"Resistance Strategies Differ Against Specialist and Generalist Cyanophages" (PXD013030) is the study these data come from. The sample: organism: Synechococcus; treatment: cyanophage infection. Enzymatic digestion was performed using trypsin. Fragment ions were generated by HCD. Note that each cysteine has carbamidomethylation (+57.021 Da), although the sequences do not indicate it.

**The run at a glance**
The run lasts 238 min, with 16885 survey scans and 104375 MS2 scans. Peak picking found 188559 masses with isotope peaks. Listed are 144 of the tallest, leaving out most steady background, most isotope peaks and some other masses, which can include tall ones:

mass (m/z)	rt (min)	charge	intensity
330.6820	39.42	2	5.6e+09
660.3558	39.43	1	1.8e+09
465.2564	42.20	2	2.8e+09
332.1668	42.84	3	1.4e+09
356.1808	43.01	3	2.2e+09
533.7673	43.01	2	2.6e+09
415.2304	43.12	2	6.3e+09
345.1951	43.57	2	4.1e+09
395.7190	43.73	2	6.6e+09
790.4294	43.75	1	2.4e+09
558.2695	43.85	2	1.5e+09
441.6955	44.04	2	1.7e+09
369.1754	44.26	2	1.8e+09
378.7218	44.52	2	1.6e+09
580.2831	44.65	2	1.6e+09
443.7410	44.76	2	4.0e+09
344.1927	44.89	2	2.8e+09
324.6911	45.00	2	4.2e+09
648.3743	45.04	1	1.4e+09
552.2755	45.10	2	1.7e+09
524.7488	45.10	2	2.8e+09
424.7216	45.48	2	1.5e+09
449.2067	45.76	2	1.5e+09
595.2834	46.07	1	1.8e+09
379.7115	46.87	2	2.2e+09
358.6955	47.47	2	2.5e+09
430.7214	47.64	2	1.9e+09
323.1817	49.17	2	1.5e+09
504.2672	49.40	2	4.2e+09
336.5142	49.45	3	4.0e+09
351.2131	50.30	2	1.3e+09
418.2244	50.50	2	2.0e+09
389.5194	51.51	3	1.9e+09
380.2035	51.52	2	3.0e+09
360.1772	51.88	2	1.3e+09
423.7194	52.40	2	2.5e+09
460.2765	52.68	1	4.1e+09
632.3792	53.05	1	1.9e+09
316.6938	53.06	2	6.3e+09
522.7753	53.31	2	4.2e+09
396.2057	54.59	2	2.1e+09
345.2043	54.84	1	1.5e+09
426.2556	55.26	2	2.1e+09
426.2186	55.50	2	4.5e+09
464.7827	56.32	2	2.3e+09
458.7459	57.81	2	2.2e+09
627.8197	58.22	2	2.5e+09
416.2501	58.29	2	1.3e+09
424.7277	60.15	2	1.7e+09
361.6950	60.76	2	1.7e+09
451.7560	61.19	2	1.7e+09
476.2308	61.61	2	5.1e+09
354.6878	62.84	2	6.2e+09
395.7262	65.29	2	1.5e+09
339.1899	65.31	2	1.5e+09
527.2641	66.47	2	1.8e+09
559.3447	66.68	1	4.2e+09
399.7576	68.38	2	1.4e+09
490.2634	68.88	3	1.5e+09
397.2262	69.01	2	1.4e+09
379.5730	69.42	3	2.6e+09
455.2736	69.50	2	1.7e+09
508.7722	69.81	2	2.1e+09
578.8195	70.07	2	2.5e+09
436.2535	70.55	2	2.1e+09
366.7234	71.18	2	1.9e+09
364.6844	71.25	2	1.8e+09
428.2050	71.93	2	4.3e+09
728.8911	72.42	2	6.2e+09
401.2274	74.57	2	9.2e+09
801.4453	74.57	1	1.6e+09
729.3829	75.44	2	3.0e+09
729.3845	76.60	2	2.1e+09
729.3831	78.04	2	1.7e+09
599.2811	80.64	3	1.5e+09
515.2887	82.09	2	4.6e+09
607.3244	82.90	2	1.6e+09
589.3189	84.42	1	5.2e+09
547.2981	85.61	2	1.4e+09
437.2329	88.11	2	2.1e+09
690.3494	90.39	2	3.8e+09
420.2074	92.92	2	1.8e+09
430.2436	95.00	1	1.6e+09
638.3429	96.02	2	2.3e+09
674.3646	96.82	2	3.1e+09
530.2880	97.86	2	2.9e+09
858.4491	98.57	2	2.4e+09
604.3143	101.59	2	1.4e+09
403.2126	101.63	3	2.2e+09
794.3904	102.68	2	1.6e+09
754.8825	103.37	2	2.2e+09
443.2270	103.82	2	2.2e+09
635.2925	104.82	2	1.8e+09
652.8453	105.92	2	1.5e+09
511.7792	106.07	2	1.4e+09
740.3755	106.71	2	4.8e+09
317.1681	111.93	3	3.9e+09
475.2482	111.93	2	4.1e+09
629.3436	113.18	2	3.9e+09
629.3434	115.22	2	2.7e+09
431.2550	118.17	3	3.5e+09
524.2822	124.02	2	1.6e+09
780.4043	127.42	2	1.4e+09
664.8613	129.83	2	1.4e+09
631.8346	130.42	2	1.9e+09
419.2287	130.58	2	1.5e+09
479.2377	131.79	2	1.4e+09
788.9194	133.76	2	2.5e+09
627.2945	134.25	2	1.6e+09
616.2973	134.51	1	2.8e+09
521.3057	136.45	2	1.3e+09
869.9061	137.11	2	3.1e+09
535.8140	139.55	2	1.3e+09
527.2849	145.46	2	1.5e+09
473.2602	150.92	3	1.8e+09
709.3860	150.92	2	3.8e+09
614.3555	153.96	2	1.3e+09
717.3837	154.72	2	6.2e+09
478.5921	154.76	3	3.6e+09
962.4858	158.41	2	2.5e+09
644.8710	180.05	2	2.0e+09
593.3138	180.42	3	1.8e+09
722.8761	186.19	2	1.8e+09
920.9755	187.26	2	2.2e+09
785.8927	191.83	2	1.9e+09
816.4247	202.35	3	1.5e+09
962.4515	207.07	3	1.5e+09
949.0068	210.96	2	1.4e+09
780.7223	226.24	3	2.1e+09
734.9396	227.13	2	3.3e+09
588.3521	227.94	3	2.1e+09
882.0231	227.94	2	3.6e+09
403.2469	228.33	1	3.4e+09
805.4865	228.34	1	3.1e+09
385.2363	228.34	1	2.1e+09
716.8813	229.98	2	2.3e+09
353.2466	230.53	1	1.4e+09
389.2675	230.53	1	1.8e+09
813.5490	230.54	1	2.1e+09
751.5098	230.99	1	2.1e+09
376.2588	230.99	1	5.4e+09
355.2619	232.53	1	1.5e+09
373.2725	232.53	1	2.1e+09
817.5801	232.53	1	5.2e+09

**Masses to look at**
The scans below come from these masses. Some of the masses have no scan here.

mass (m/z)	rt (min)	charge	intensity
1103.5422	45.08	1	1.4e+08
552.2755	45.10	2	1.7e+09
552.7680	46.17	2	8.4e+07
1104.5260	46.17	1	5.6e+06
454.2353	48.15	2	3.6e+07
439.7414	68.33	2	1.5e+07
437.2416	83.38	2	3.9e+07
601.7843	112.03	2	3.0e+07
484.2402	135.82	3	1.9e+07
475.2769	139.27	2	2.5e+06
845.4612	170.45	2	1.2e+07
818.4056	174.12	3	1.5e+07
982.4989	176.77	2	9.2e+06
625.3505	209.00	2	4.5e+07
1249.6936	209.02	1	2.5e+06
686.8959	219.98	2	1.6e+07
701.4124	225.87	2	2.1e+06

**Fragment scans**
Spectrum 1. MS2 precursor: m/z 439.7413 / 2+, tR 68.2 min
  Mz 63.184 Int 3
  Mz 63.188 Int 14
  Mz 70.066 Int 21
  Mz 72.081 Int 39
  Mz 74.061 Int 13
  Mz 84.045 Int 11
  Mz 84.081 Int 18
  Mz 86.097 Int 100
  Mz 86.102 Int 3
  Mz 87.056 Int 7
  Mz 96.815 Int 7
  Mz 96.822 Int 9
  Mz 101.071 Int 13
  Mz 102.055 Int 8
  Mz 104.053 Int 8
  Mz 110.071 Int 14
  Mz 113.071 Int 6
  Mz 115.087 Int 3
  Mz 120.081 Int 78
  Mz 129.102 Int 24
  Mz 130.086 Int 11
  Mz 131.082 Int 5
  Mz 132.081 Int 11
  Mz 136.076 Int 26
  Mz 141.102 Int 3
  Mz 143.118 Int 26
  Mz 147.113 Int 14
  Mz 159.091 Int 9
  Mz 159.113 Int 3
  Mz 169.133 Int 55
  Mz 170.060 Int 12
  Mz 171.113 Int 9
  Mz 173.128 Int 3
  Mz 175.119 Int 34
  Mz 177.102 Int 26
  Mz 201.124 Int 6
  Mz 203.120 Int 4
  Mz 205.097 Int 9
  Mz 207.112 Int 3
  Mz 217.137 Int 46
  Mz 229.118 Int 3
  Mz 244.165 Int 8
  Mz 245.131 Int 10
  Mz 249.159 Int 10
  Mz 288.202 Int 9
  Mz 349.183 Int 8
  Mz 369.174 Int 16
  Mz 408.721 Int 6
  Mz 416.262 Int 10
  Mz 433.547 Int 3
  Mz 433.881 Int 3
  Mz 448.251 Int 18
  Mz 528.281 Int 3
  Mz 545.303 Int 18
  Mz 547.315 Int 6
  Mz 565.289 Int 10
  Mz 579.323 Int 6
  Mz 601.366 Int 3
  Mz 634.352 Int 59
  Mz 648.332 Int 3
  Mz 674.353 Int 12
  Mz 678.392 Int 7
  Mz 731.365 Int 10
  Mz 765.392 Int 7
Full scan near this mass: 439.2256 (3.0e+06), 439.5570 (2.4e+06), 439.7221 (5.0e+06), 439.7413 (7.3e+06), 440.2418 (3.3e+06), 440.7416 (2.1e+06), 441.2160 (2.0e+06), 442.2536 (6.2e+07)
Matches:
1. LMSVVSSR (99%)
Marked peaks: 86.097 is L/I immonium; 634.352 is y6; 217.137 is a2; 72.081 is V immonium; 175.119 is y1; 448.251 is y4; 245.131 is b2; 104.053 is M immonium; 349.183 is y3; 765.392 is y7; 547.315 is y5

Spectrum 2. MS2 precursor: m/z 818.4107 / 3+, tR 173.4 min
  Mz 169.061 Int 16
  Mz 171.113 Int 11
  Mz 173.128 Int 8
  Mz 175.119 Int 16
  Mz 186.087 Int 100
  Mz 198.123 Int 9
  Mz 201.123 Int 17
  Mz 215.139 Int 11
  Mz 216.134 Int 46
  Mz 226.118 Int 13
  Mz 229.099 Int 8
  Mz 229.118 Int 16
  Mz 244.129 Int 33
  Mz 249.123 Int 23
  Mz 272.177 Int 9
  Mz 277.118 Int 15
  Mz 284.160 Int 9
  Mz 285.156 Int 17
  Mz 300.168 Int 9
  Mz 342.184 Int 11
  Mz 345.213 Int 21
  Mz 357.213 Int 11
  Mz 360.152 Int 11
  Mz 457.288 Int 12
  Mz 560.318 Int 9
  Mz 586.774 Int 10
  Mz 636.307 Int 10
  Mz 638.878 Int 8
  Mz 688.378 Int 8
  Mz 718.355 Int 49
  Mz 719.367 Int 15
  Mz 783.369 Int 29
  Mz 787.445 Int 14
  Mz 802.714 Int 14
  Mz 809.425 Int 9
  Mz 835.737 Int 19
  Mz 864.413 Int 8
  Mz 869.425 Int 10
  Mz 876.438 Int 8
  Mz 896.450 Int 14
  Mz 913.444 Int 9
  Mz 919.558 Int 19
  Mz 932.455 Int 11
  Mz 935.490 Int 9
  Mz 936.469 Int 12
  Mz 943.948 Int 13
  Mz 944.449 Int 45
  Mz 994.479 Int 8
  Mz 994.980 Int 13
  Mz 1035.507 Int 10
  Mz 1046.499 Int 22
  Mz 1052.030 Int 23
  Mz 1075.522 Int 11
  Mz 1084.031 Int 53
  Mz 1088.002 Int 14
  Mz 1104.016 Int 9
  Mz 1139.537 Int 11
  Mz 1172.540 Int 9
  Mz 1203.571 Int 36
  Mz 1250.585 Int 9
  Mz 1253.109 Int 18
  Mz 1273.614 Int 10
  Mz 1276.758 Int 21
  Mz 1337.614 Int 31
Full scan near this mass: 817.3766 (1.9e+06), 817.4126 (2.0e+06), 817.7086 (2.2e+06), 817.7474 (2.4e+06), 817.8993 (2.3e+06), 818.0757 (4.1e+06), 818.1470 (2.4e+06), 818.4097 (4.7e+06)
Matches: no reliable match

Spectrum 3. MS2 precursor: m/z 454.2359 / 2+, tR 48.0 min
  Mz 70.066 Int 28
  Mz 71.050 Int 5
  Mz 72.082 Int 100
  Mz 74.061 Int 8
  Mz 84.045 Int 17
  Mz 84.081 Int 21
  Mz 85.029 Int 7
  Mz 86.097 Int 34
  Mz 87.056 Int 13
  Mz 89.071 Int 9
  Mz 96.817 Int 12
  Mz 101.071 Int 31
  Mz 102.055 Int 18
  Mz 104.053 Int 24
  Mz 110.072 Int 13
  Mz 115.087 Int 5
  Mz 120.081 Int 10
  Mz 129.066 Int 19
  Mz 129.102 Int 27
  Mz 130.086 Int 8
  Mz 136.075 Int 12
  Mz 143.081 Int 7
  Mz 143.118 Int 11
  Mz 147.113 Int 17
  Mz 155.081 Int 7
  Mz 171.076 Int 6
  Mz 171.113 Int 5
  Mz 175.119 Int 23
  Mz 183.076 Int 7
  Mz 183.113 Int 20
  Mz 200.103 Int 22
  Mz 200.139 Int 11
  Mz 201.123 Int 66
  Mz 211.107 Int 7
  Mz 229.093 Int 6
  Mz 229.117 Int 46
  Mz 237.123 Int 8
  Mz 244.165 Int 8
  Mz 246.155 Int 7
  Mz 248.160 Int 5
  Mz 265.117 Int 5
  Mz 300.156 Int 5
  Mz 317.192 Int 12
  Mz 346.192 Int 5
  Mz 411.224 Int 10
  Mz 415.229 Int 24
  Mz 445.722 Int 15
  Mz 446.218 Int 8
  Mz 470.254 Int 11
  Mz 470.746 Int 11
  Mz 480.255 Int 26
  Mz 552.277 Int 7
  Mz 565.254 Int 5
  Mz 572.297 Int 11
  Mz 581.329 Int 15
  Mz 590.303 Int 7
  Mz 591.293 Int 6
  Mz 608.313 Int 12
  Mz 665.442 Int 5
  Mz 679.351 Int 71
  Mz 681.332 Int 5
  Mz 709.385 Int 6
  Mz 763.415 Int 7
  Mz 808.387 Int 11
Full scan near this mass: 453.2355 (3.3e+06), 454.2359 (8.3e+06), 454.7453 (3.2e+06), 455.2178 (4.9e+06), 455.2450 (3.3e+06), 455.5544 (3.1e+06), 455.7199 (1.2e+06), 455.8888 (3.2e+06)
Matches:
1. VEAQYAAR (99%)
Marked peaks: 72.082 is V immonium; 679.351 is y6; 201.123 is a2; 229.117 is b2; 101.071 is Q immonium; 480.255 is y4; 175.119 is y1; 200.103 is int(AQ); 102.055 is E immonium; 84.045 is E-H2O immonium; 445.722 is p-NH3++; 136.075 is Y immonium; 317.192 is y3; 608.313 is y5; 808.387 is y7; 143.081 is int(AA); 246.155 is y2; 211.107 is b2-H2O; 591.293 is y5-NH3; 115.087 is int(AA-CO); 300.156 is b3

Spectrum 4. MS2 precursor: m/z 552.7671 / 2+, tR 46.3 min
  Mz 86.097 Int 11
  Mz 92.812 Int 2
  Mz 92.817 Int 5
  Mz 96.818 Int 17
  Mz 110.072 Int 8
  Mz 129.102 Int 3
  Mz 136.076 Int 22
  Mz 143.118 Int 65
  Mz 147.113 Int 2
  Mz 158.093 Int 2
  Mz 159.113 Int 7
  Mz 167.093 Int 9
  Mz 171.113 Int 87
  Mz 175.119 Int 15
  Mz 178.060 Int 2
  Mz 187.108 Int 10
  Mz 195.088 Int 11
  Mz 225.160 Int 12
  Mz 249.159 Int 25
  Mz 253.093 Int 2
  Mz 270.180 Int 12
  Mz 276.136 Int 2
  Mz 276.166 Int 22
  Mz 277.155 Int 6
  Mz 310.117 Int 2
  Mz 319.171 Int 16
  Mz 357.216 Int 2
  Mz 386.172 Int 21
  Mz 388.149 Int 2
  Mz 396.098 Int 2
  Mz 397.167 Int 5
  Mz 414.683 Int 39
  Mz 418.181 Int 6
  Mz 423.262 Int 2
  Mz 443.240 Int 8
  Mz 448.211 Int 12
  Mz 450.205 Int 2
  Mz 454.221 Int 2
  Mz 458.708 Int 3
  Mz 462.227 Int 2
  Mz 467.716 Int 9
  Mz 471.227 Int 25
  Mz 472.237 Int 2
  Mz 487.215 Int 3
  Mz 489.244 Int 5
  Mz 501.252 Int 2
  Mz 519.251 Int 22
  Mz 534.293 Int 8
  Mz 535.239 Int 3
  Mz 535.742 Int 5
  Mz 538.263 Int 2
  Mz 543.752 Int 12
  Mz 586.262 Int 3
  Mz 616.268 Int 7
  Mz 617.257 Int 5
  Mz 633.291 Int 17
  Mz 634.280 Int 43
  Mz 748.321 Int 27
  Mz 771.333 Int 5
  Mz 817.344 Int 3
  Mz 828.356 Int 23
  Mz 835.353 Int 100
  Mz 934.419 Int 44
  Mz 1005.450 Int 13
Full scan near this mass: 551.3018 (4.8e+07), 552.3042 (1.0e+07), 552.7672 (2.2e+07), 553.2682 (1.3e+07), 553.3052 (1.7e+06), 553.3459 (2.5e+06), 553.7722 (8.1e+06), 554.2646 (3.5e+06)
Matches:
1. VAVSDNAQ(deam)GSR (99%)
Marked peaks: 835.353 is y8; 171.113 is b2; 143.118 is a2; 934.419 is y9; 748.321 is y7; 519.251 is y5; 633.291 is y6; 319.171 is y3; 175.119 is y1; 1005.450 is y10; 543.752 is p-H2O++; 270.180 is b3; 448.211 is y4; 187.108 is int(VS); 467.716 is y9++; 159.113 is int(VS-CO); 616.268 is y6-NH3; 418.181 is y8++; 817.344 is y8-H2O; 458.708 is y9-H2O++; 357.216 is b4; 158.093 is y1-NH3; 472.237 is b5; 454.221 is b5-H2O

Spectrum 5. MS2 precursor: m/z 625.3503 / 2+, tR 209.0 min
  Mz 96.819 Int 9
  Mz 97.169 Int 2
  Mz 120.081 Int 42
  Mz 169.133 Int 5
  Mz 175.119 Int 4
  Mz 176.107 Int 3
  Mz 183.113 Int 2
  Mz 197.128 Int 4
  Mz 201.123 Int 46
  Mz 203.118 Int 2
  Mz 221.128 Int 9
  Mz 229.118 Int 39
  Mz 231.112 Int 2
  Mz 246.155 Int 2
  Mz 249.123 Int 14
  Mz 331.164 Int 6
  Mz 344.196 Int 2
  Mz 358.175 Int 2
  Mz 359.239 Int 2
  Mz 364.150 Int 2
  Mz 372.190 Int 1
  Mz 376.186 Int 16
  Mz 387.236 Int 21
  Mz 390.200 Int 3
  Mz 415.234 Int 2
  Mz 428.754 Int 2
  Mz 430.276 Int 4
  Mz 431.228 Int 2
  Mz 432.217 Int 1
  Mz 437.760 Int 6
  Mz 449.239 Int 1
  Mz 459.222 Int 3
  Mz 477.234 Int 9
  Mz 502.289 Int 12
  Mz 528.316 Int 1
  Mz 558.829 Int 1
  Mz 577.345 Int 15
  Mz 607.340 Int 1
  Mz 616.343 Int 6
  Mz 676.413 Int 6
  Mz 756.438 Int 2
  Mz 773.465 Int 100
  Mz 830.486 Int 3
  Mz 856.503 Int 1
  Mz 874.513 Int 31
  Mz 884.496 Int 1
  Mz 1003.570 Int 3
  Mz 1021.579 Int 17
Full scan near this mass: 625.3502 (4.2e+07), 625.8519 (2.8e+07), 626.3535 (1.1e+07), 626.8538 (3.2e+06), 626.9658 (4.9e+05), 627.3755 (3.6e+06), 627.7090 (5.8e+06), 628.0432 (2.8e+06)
Matches:
1. DLFTPVFAIAR (99%)
Marked peaks: 773.465 is y7; 201.123 is a2; 120.081 is F immonium; 229.118 is b2; 874.513 is y8; 387.236 is y7++; 1021.579 is y9; 376.186 is b3; 577.345 is y5; 249.123 is int(FT); 502.289 is y9-H2O++; 477.234 is b4; 221.128 is int(FT-CO); 676.413 is y6; 616.343 is p-H2O++; 437.760 is y8++; 169.133 is int(PV-CO); 430.276 is y4; 175.119 is y1; 197.128 is int(PV); 459.222 is b4-H2O; 1003.570 is y9-H2O; 246.155 is y2; 358.175 is b3-H2O; 359.239 is y3; 756.438 is y7-NH3; 231.112 is int(FT-H2O); 344.196 is int(PVF); 428.754 is y8-H2O++; 415.234 is int(PVFA); 528.316 is int(PVFAI); 558.829 is y10-H2O++; 449.239 is a4; 856.503 is y8-H2O

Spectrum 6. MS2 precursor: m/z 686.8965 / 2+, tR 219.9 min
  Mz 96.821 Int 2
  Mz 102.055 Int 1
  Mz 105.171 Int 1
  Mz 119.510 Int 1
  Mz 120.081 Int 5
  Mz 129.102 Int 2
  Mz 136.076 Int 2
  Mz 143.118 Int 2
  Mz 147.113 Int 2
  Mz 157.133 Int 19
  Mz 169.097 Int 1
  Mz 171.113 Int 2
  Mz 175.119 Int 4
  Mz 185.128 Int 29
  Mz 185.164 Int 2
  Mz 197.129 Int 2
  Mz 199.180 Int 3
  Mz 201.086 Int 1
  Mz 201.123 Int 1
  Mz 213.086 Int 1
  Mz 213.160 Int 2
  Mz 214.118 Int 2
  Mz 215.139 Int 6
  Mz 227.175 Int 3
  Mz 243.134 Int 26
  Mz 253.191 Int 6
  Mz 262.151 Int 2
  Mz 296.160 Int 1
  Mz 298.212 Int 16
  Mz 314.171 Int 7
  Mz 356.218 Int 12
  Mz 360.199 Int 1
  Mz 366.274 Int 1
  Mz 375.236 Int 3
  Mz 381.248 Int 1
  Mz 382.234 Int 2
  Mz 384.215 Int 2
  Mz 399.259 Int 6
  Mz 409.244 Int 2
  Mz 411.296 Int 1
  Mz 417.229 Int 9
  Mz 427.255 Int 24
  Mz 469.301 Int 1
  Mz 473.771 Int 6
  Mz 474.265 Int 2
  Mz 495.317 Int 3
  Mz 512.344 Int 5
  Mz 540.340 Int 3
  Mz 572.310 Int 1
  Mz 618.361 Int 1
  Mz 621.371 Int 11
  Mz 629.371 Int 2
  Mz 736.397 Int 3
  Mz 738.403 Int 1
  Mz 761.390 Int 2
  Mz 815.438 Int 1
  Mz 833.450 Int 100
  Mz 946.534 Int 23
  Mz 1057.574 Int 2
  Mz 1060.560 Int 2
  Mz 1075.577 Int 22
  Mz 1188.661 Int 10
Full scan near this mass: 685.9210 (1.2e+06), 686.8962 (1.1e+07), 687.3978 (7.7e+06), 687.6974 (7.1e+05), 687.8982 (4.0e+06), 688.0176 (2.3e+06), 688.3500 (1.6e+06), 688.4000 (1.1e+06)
Matches:
1. ALLELPDFVLSR (99%)
Marked peaks: 833.450 is y7; 185.128 is b2; 243.134 is int(LE); 427.255 is b4; 946.534 is y8; 1075.577 is y9; 157.133 is a2; 298.212 is b3; 356.218 is int(LLE); 621.371 is y5; 1188.661 is y10; 417.229 is y7++; 473.771 is y8++; 399.259 is a4; 215.139 is int(LE-CO); 120.081 is F immonium; 512.344 is a5; 175.119 is y1; 540.340 is b5; 227.175 is int(LL); 736.397 is y6; 199.180 is int(LL-CO); 375.236 is y3; 409.244 is b4-H2O; 185.164 is int(VL-CO); 262.151 is y2; 1057.574 is y9-H2O; 213.160 is int(VL); 815.438 is y7-H2O; 469.301 is int(LLEL); 572.310 is int(PDFVL); 102.055 is E immonium; 213.086 is int(PD); 201.123 is int(LS)

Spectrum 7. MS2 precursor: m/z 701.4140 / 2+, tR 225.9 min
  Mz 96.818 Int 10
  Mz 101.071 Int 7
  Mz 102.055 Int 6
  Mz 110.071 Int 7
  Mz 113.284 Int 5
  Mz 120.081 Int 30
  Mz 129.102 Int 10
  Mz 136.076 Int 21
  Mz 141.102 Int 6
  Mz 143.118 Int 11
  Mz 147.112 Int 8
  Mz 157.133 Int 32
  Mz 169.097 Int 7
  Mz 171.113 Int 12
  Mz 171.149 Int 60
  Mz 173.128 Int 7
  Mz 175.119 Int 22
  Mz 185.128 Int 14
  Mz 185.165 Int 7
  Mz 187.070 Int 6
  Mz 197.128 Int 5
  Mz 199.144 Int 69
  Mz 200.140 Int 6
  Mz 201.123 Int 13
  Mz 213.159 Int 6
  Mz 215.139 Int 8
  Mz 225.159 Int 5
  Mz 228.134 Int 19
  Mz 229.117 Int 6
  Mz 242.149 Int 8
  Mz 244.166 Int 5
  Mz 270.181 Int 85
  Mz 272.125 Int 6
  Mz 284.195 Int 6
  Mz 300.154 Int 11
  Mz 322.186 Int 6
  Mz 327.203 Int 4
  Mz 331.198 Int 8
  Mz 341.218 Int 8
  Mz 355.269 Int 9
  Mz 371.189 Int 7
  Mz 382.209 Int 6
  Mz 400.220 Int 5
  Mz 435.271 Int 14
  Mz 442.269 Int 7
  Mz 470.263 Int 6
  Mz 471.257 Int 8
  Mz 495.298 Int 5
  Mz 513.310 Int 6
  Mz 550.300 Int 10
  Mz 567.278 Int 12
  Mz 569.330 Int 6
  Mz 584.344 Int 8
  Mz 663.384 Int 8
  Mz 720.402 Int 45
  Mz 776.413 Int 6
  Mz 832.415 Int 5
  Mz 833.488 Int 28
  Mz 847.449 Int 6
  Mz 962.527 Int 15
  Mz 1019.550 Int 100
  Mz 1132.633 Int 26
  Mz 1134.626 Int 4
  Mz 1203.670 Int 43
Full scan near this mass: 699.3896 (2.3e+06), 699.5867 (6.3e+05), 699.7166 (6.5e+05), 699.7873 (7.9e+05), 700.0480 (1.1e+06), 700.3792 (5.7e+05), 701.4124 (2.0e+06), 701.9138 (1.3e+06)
Matches:
1. VVAIGELGLDLFR (90%)
Marked peaks: 1019.550 is y9; 270.181 is b3; 199.144 is b2; 171.149 is a2; 720.402 is y6; 1203.670 is y11; 157.133 is int(AI-CO); 120.081 is F immonium; 833.488 is y7; 1132.633 is y10; 175.119 is y1; 962.527 is y8; 435.271 is y3; 185.128 is int(AI); 201.123 is int(LD-CO); 171.113 is int(VA); 300.154 is int(IGE); 143.118 is int(VA-CO); 550.300 is y4; 341.218 is int(VAIG); 242.149 is int(AIG); 663.384 is y5; 371.189 is int(AIGE); 102.055 is E immonium; 284.195 is int(VAI); 569.330 is b6; 187.070 is int(GE); 322.186 is y2; 229.117 is int(LD)

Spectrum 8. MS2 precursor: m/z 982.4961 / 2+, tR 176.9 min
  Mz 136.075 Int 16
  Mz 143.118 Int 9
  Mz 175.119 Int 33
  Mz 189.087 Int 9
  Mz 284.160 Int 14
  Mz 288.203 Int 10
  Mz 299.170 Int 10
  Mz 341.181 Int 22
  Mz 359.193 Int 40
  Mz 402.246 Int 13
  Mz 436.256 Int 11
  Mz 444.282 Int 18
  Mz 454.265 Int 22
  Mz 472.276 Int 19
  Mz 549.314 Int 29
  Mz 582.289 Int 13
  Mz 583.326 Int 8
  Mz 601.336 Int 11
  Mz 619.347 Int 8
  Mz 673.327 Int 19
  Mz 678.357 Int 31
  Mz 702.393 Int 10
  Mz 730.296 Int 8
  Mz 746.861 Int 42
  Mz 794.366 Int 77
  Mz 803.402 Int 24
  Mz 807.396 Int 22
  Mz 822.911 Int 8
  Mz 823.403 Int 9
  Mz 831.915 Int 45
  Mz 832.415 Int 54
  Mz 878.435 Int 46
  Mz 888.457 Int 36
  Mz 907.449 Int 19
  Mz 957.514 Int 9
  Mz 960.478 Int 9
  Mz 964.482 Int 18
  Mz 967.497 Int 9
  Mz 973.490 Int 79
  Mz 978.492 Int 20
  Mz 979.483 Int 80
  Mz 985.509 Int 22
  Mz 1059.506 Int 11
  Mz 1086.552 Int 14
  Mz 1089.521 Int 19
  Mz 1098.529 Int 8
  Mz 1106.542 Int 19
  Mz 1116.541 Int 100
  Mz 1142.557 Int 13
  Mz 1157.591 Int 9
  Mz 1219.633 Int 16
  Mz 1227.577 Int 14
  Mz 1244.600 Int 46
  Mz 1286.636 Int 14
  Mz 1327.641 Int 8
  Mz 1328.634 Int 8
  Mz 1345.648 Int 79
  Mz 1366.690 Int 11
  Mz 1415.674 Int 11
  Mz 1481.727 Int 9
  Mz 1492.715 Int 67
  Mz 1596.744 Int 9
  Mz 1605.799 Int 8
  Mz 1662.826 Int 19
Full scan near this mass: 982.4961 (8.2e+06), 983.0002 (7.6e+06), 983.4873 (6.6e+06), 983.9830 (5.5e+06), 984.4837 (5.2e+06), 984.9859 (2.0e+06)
Matches:
1. STIGLFTQHTAEEFNIR (99%)
Marked peaks: 1116.541 is y9; 979.483 is y8; 1345.648 is y11; 973.490 is p-H2O++; 1492.715 is y12; 832.415 is y14++ isotope; 878.435 is y7; 1244.600 is y10; 831.915 is y14++; 746.861 is y12++; 359.193 is b4; 888.457 is y15++; 175.119 is y1; 678.357 is y5; 549.314 is y4; 803.402 is y13++; 985.509 is b9; 341.181 is b4-H2O; 807.396 is y6; 454.265 is b5-H2O; 673.327 is y11++; 472.276 is b5; 1662.826 is y14; 444.282 is a5; 1227.577 is y10-NH3; 1086.552 is b10; 1286.636 is b12; 284.160 is b3-H2O; 402.246 is y3; 601.336 is b6-H2O; 1415.674 is b13; 288.203 is y2; 823.403 is y14-NH3++; 189.087 is b2; 1157.591 is b11; 967.497 is b9-H2O; 957.514 is a9; 822.911 is y14-H2O++; 619.347 is b6; 1328.634 is y11-H2O isotope; 1327.641 is y11-H2O; 1098.529 is y9-H2O; 1605.799 is y13
Looks chimeric with: LANADDFIQALPDGYNTK, 2+, precursor 983.48. Ions: 299.170 is b3; 582.289 is y5; 794.366 is y7; 907.449 is y8; 978.492 is y9; 1059.506 is b10; 1106.542 is y10; 1219.633 is y11; 1366.690 is y12; 1481.727 is y13; 1596.744 is y14

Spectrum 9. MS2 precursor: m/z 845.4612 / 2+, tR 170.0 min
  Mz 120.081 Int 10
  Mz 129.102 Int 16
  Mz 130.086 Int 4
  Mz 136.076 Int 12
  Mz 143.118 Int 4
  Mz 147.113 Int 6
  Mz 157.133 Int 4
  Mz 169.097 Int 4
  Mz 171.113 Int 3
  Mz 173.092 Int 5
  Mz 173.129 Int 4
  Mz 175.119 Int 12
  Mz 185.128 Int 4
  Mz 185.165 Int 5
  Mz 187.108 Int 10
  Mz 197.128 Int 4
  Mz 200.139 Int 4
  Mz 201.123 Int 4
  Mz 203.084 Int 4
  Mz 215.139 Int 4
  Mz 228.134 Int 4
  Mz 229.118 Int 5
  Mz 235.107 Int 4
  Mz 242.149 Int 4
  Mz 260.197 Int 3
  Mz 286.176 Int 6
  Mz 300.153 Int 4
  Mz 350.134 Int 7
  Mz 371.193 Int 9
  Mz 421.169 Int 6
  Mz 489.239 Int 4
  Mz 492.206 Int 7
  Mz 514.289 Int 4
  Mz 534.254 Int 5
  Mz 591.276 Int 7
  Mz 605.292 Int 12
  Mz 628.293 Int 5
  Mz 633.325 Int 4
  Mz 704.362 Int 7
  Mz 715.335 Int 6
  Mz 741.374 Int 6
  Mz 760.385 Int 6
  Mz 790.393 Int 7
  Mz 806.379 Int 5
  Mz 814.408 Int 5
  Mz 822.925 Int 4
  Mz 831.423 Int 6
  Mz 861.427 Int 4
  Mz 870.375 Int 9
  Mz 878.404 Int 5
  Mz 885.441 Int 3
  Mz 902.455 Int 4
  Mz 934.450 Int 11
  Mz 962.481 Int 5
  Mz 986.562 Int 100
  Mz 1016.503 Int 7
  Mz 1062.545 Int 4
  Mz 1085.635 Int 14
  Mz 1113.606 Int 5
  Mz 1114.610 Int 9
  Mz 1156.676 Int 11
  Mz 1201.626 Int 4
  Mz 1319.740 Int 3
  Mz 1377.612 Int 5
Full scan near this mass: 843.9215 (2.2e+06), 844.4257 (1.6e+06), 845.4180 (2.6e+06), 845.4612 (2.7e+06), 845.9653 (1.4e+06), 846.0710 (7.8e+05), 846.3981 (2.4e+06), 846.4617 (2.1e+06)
Matches:
1. AALDYAVPTVTTLAGAR (90%)
Marked peaks: 986.562 is y10; 1085.635 is y11; 136.076 is Y immonium; 175.119 is y1; 605.292 is b6; 1156.676 is y12; 371.193 is b4; 704.362 is b7; 350.134 is int(DYA); 286.176 is int(TLA); 534.254 is b5; 300.153 is int(ALD); 902.455 is b9; 242.149 is int(LAG); 1319.740 is y13

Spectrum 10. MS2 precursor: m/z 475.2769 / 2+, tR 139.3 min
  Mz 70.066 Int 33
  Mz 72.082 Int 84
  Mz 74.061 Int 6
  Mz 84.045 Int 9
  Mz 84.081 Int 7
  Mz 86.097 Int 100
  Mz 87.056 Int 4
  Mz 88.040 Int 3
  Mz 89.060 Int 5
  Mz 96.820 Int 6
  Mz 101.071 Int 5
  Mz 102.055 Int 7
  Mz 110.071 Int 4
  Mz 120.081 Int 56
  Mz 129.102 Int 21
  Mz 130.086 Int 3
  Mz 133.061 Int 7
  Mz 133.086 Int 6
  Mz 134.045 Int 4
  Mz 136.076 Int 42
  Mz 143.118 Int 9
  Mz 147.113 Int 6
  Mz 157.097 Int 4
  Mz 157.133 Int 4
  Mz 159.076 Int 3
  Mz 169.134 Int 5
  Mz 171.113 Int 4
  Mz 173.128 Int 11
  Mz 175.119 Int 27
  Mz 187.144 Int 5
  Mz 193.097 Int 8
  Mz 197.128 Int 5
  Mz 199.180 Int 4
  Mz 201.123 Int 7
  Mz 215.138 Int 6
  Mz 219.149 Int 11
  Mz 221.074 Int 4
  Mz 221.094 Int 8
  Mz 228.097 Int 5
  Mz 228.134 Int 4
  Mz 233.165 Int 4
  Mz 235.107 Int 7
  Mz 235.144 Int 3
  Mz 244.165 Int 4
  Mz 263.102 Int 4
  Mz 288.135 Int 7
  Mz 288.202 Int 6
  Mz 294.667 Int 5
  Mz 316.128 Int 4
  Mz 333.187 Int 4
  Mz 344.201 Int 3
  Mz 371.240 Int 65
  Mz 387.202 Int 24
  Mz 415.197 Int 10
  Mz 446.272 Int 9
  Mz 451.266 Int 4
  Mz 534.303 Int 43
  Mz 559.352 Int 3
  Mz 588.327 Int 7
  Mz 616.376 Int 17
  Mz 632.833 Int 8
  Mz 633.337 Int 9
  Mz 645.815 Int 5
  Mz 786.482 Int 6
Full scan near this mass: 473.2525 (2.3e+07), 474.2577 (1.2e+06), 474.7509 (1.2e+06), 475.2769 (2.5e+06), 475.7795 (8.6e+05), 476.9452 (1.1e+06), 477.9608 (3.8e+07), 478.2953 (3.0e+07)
Matches:
1. YGLGILTGR (99%)
Marked peaks: 86.097 is L/I immonium; 136.076 is Y immonium; 175.119 is y1; 616.376 is y6; 446.272 is y4; 221.094 is b2; 193.097 is a2; 74.061 is T immonium; 786.482 is y8; 333.187 is y3; 228.134 is int(GLG); 559.352 is y5

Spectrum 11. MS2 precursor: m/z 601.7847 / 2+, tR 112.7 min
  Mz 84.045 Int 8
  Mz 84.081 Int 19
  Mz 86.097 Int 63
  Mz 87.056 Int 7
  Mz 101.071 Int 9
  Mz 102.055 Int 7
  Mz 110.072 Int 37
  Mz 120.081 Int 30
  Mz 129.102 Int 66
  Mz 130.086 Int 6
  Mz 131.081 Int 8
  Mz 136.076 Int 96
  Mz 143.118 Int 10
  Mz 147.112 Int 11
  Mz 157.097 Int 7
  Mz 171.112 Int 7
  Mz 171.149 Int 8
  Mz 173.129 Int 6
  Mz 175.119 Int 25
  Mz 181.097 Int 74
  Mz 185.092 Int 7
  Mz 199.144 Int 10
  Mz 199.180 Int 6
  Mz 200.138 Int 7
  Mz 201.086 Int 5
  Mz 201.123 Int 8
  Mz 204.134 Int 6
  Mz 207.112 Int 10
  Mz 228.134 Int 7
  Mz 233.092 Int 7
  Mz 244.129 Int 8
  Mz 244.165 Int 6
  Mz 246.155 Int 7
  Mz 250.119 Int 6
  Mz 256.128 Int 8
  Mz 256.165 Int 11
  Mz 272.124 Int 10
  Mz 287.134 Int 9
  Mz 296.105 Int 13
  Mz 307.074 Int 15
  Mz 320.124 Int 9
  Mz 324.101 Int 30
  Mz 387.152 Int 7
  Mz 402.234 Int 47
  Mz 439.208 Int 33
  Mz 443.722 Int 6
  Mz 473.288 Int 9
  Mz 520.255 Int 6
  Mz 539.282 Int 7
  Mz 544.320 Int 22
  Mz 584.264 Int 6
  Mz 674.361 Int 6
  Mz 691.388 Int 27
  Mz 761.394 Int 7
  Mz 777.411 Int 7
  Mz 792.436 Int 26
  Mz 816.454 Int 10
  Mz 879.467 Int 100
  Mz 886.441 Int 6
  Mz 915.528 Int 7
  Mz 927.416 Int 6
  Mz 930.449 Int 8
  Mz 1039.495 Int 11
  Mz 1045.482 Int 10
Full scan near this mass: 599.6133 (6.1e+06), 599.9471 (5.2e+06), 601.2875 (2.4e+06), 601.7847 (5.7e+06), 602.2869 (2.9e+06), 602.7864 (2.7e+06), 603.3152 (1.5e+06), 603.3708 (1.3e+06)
Matches:
1. YCSTFANLAR (99%)
Marked peaks: 879.467 is y8; 136.076 is Y immonium; 86.097 is L/I immonium; 324.101 is b2; 120.081 is F immonium; 691.388 is y6; 792.436 is y7; 175.119 is y1; 544.320 is y5; 296.105 is a2; 1039.495 is y9; 200.138 is int(NL-CO); 228.134 is int(NL); 87.056 is N immonium; 246.155 is y2; 674.361 is y6-NH3; 520.255 is y9++

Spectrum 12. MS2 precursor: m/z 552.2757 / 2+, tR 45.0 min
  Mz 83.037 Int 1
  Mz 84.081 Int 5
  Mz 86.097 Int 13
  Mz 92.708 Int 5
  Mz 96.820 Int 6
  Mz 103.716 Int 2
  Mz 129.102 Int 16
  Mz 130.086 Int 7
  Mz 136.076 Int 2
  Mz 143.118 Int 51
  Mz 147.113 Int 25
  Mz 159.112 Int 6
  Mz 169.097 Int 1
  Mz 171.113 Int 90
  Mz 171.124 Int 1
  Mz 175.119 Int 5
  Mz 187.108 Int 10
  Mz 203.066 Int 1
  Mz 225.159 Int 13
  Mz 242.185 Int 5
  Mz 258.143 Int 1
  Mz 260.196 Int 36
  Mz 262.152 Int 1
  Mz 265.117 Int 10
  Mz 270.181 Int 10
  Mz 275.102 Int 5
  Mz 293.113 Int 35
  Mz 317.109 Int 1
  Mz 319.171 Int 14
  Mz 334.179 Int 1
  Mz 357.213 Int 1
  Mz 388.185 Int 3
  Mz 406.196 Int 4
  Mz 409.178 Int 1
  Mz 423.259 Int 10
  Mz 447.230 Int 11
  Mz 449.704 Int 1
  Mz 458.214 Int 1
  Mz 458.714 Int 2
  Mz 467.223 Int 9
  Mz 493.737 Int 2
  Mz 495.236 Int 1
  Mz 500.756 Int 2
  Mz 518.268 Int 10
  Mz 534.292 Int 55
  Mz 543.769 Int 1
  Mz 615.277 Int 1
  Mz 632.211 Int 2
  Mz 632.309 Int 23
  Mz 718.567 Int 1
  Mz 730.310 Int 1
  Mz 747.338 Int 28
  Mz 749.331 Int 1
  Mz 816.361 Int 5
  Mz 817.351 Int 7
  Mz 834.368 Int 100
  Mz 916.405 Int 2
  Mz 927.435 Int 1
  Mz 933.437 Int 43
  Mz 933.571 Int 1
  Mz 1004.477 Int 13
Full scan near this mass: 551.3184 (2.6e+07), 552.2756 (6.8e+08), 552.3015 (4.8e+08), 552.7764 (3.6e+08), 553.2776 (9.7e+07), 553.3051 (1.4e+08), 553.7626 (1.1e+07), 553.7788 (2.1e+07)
Against scan 4, the neutral mass is about 0.98 Da lighter. The peaks in common include that scan's b2, b3, b4, y1 and y3. Moved by the same mass: that scan's y4 to 447.230, y5 to 518.268, y6 to 632.309, y7 to 747.338, y8 to 834.368.
Matches:
1. VAVSDNAQGSR (99%)
Marked peaks: 834.368 is y8; 171.113 is b2; 143.118 is a2; 933.437 is y9; 747.338 is y7; 632.309 is y6; 319.171 is y3; 1004.477 is y10; 447.230 is y4; 187.108 is int(VS); 270.181 is b3; 518.268 is y5; 467.223 is y9++; 159.112 is int(VS-CO); 242.185 is a3; 816.361 is y8-H2O; 175.119 is y1; 493.737 is y10-H2O++; 916.405 is y9-NH3; 458.714 is y9-NH3++; 317.109 is int(SDN); 169.097 is int(VS-H2O); 262.152 is y2; 730.310 is y7-NH3; 409.178 is y8-NH3++; 357.213 is b4; 258.143 is int(AVS); 458.214 is y9-H2O++; 203.066 is int(SD)

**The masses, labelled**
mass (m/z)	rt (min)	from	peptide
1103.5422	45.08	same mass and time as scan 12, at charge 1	VAVSDNAQGSR
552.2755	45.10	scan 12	VAVSDNAQGSR
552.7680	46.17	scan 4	VAVSDNAQ(deam)GSR
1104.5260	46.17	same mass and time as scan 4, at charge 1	VAVSDNAQ(deam)GSR
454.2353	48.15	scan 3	VEAQYAAR
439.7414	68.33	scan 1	LMSVVSSR
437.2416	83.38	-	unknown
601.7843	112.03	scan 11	YCSTFANLAR
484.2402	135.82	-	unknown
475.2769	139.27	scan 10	YGLGILTGR
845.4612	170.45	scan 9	AALDYAVPTVTTLAGAR
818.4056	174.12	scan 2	unknown
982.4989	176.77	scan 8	STIGLFTQHTAEEFNIR
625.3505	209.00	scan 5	DLFTPVFAIAR
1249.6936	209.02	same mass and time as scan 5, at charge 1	DLFTPVFAIAR
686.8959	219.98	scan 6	ALLELPDFVLSR
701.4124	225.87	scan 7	VVAIGELGLDLFR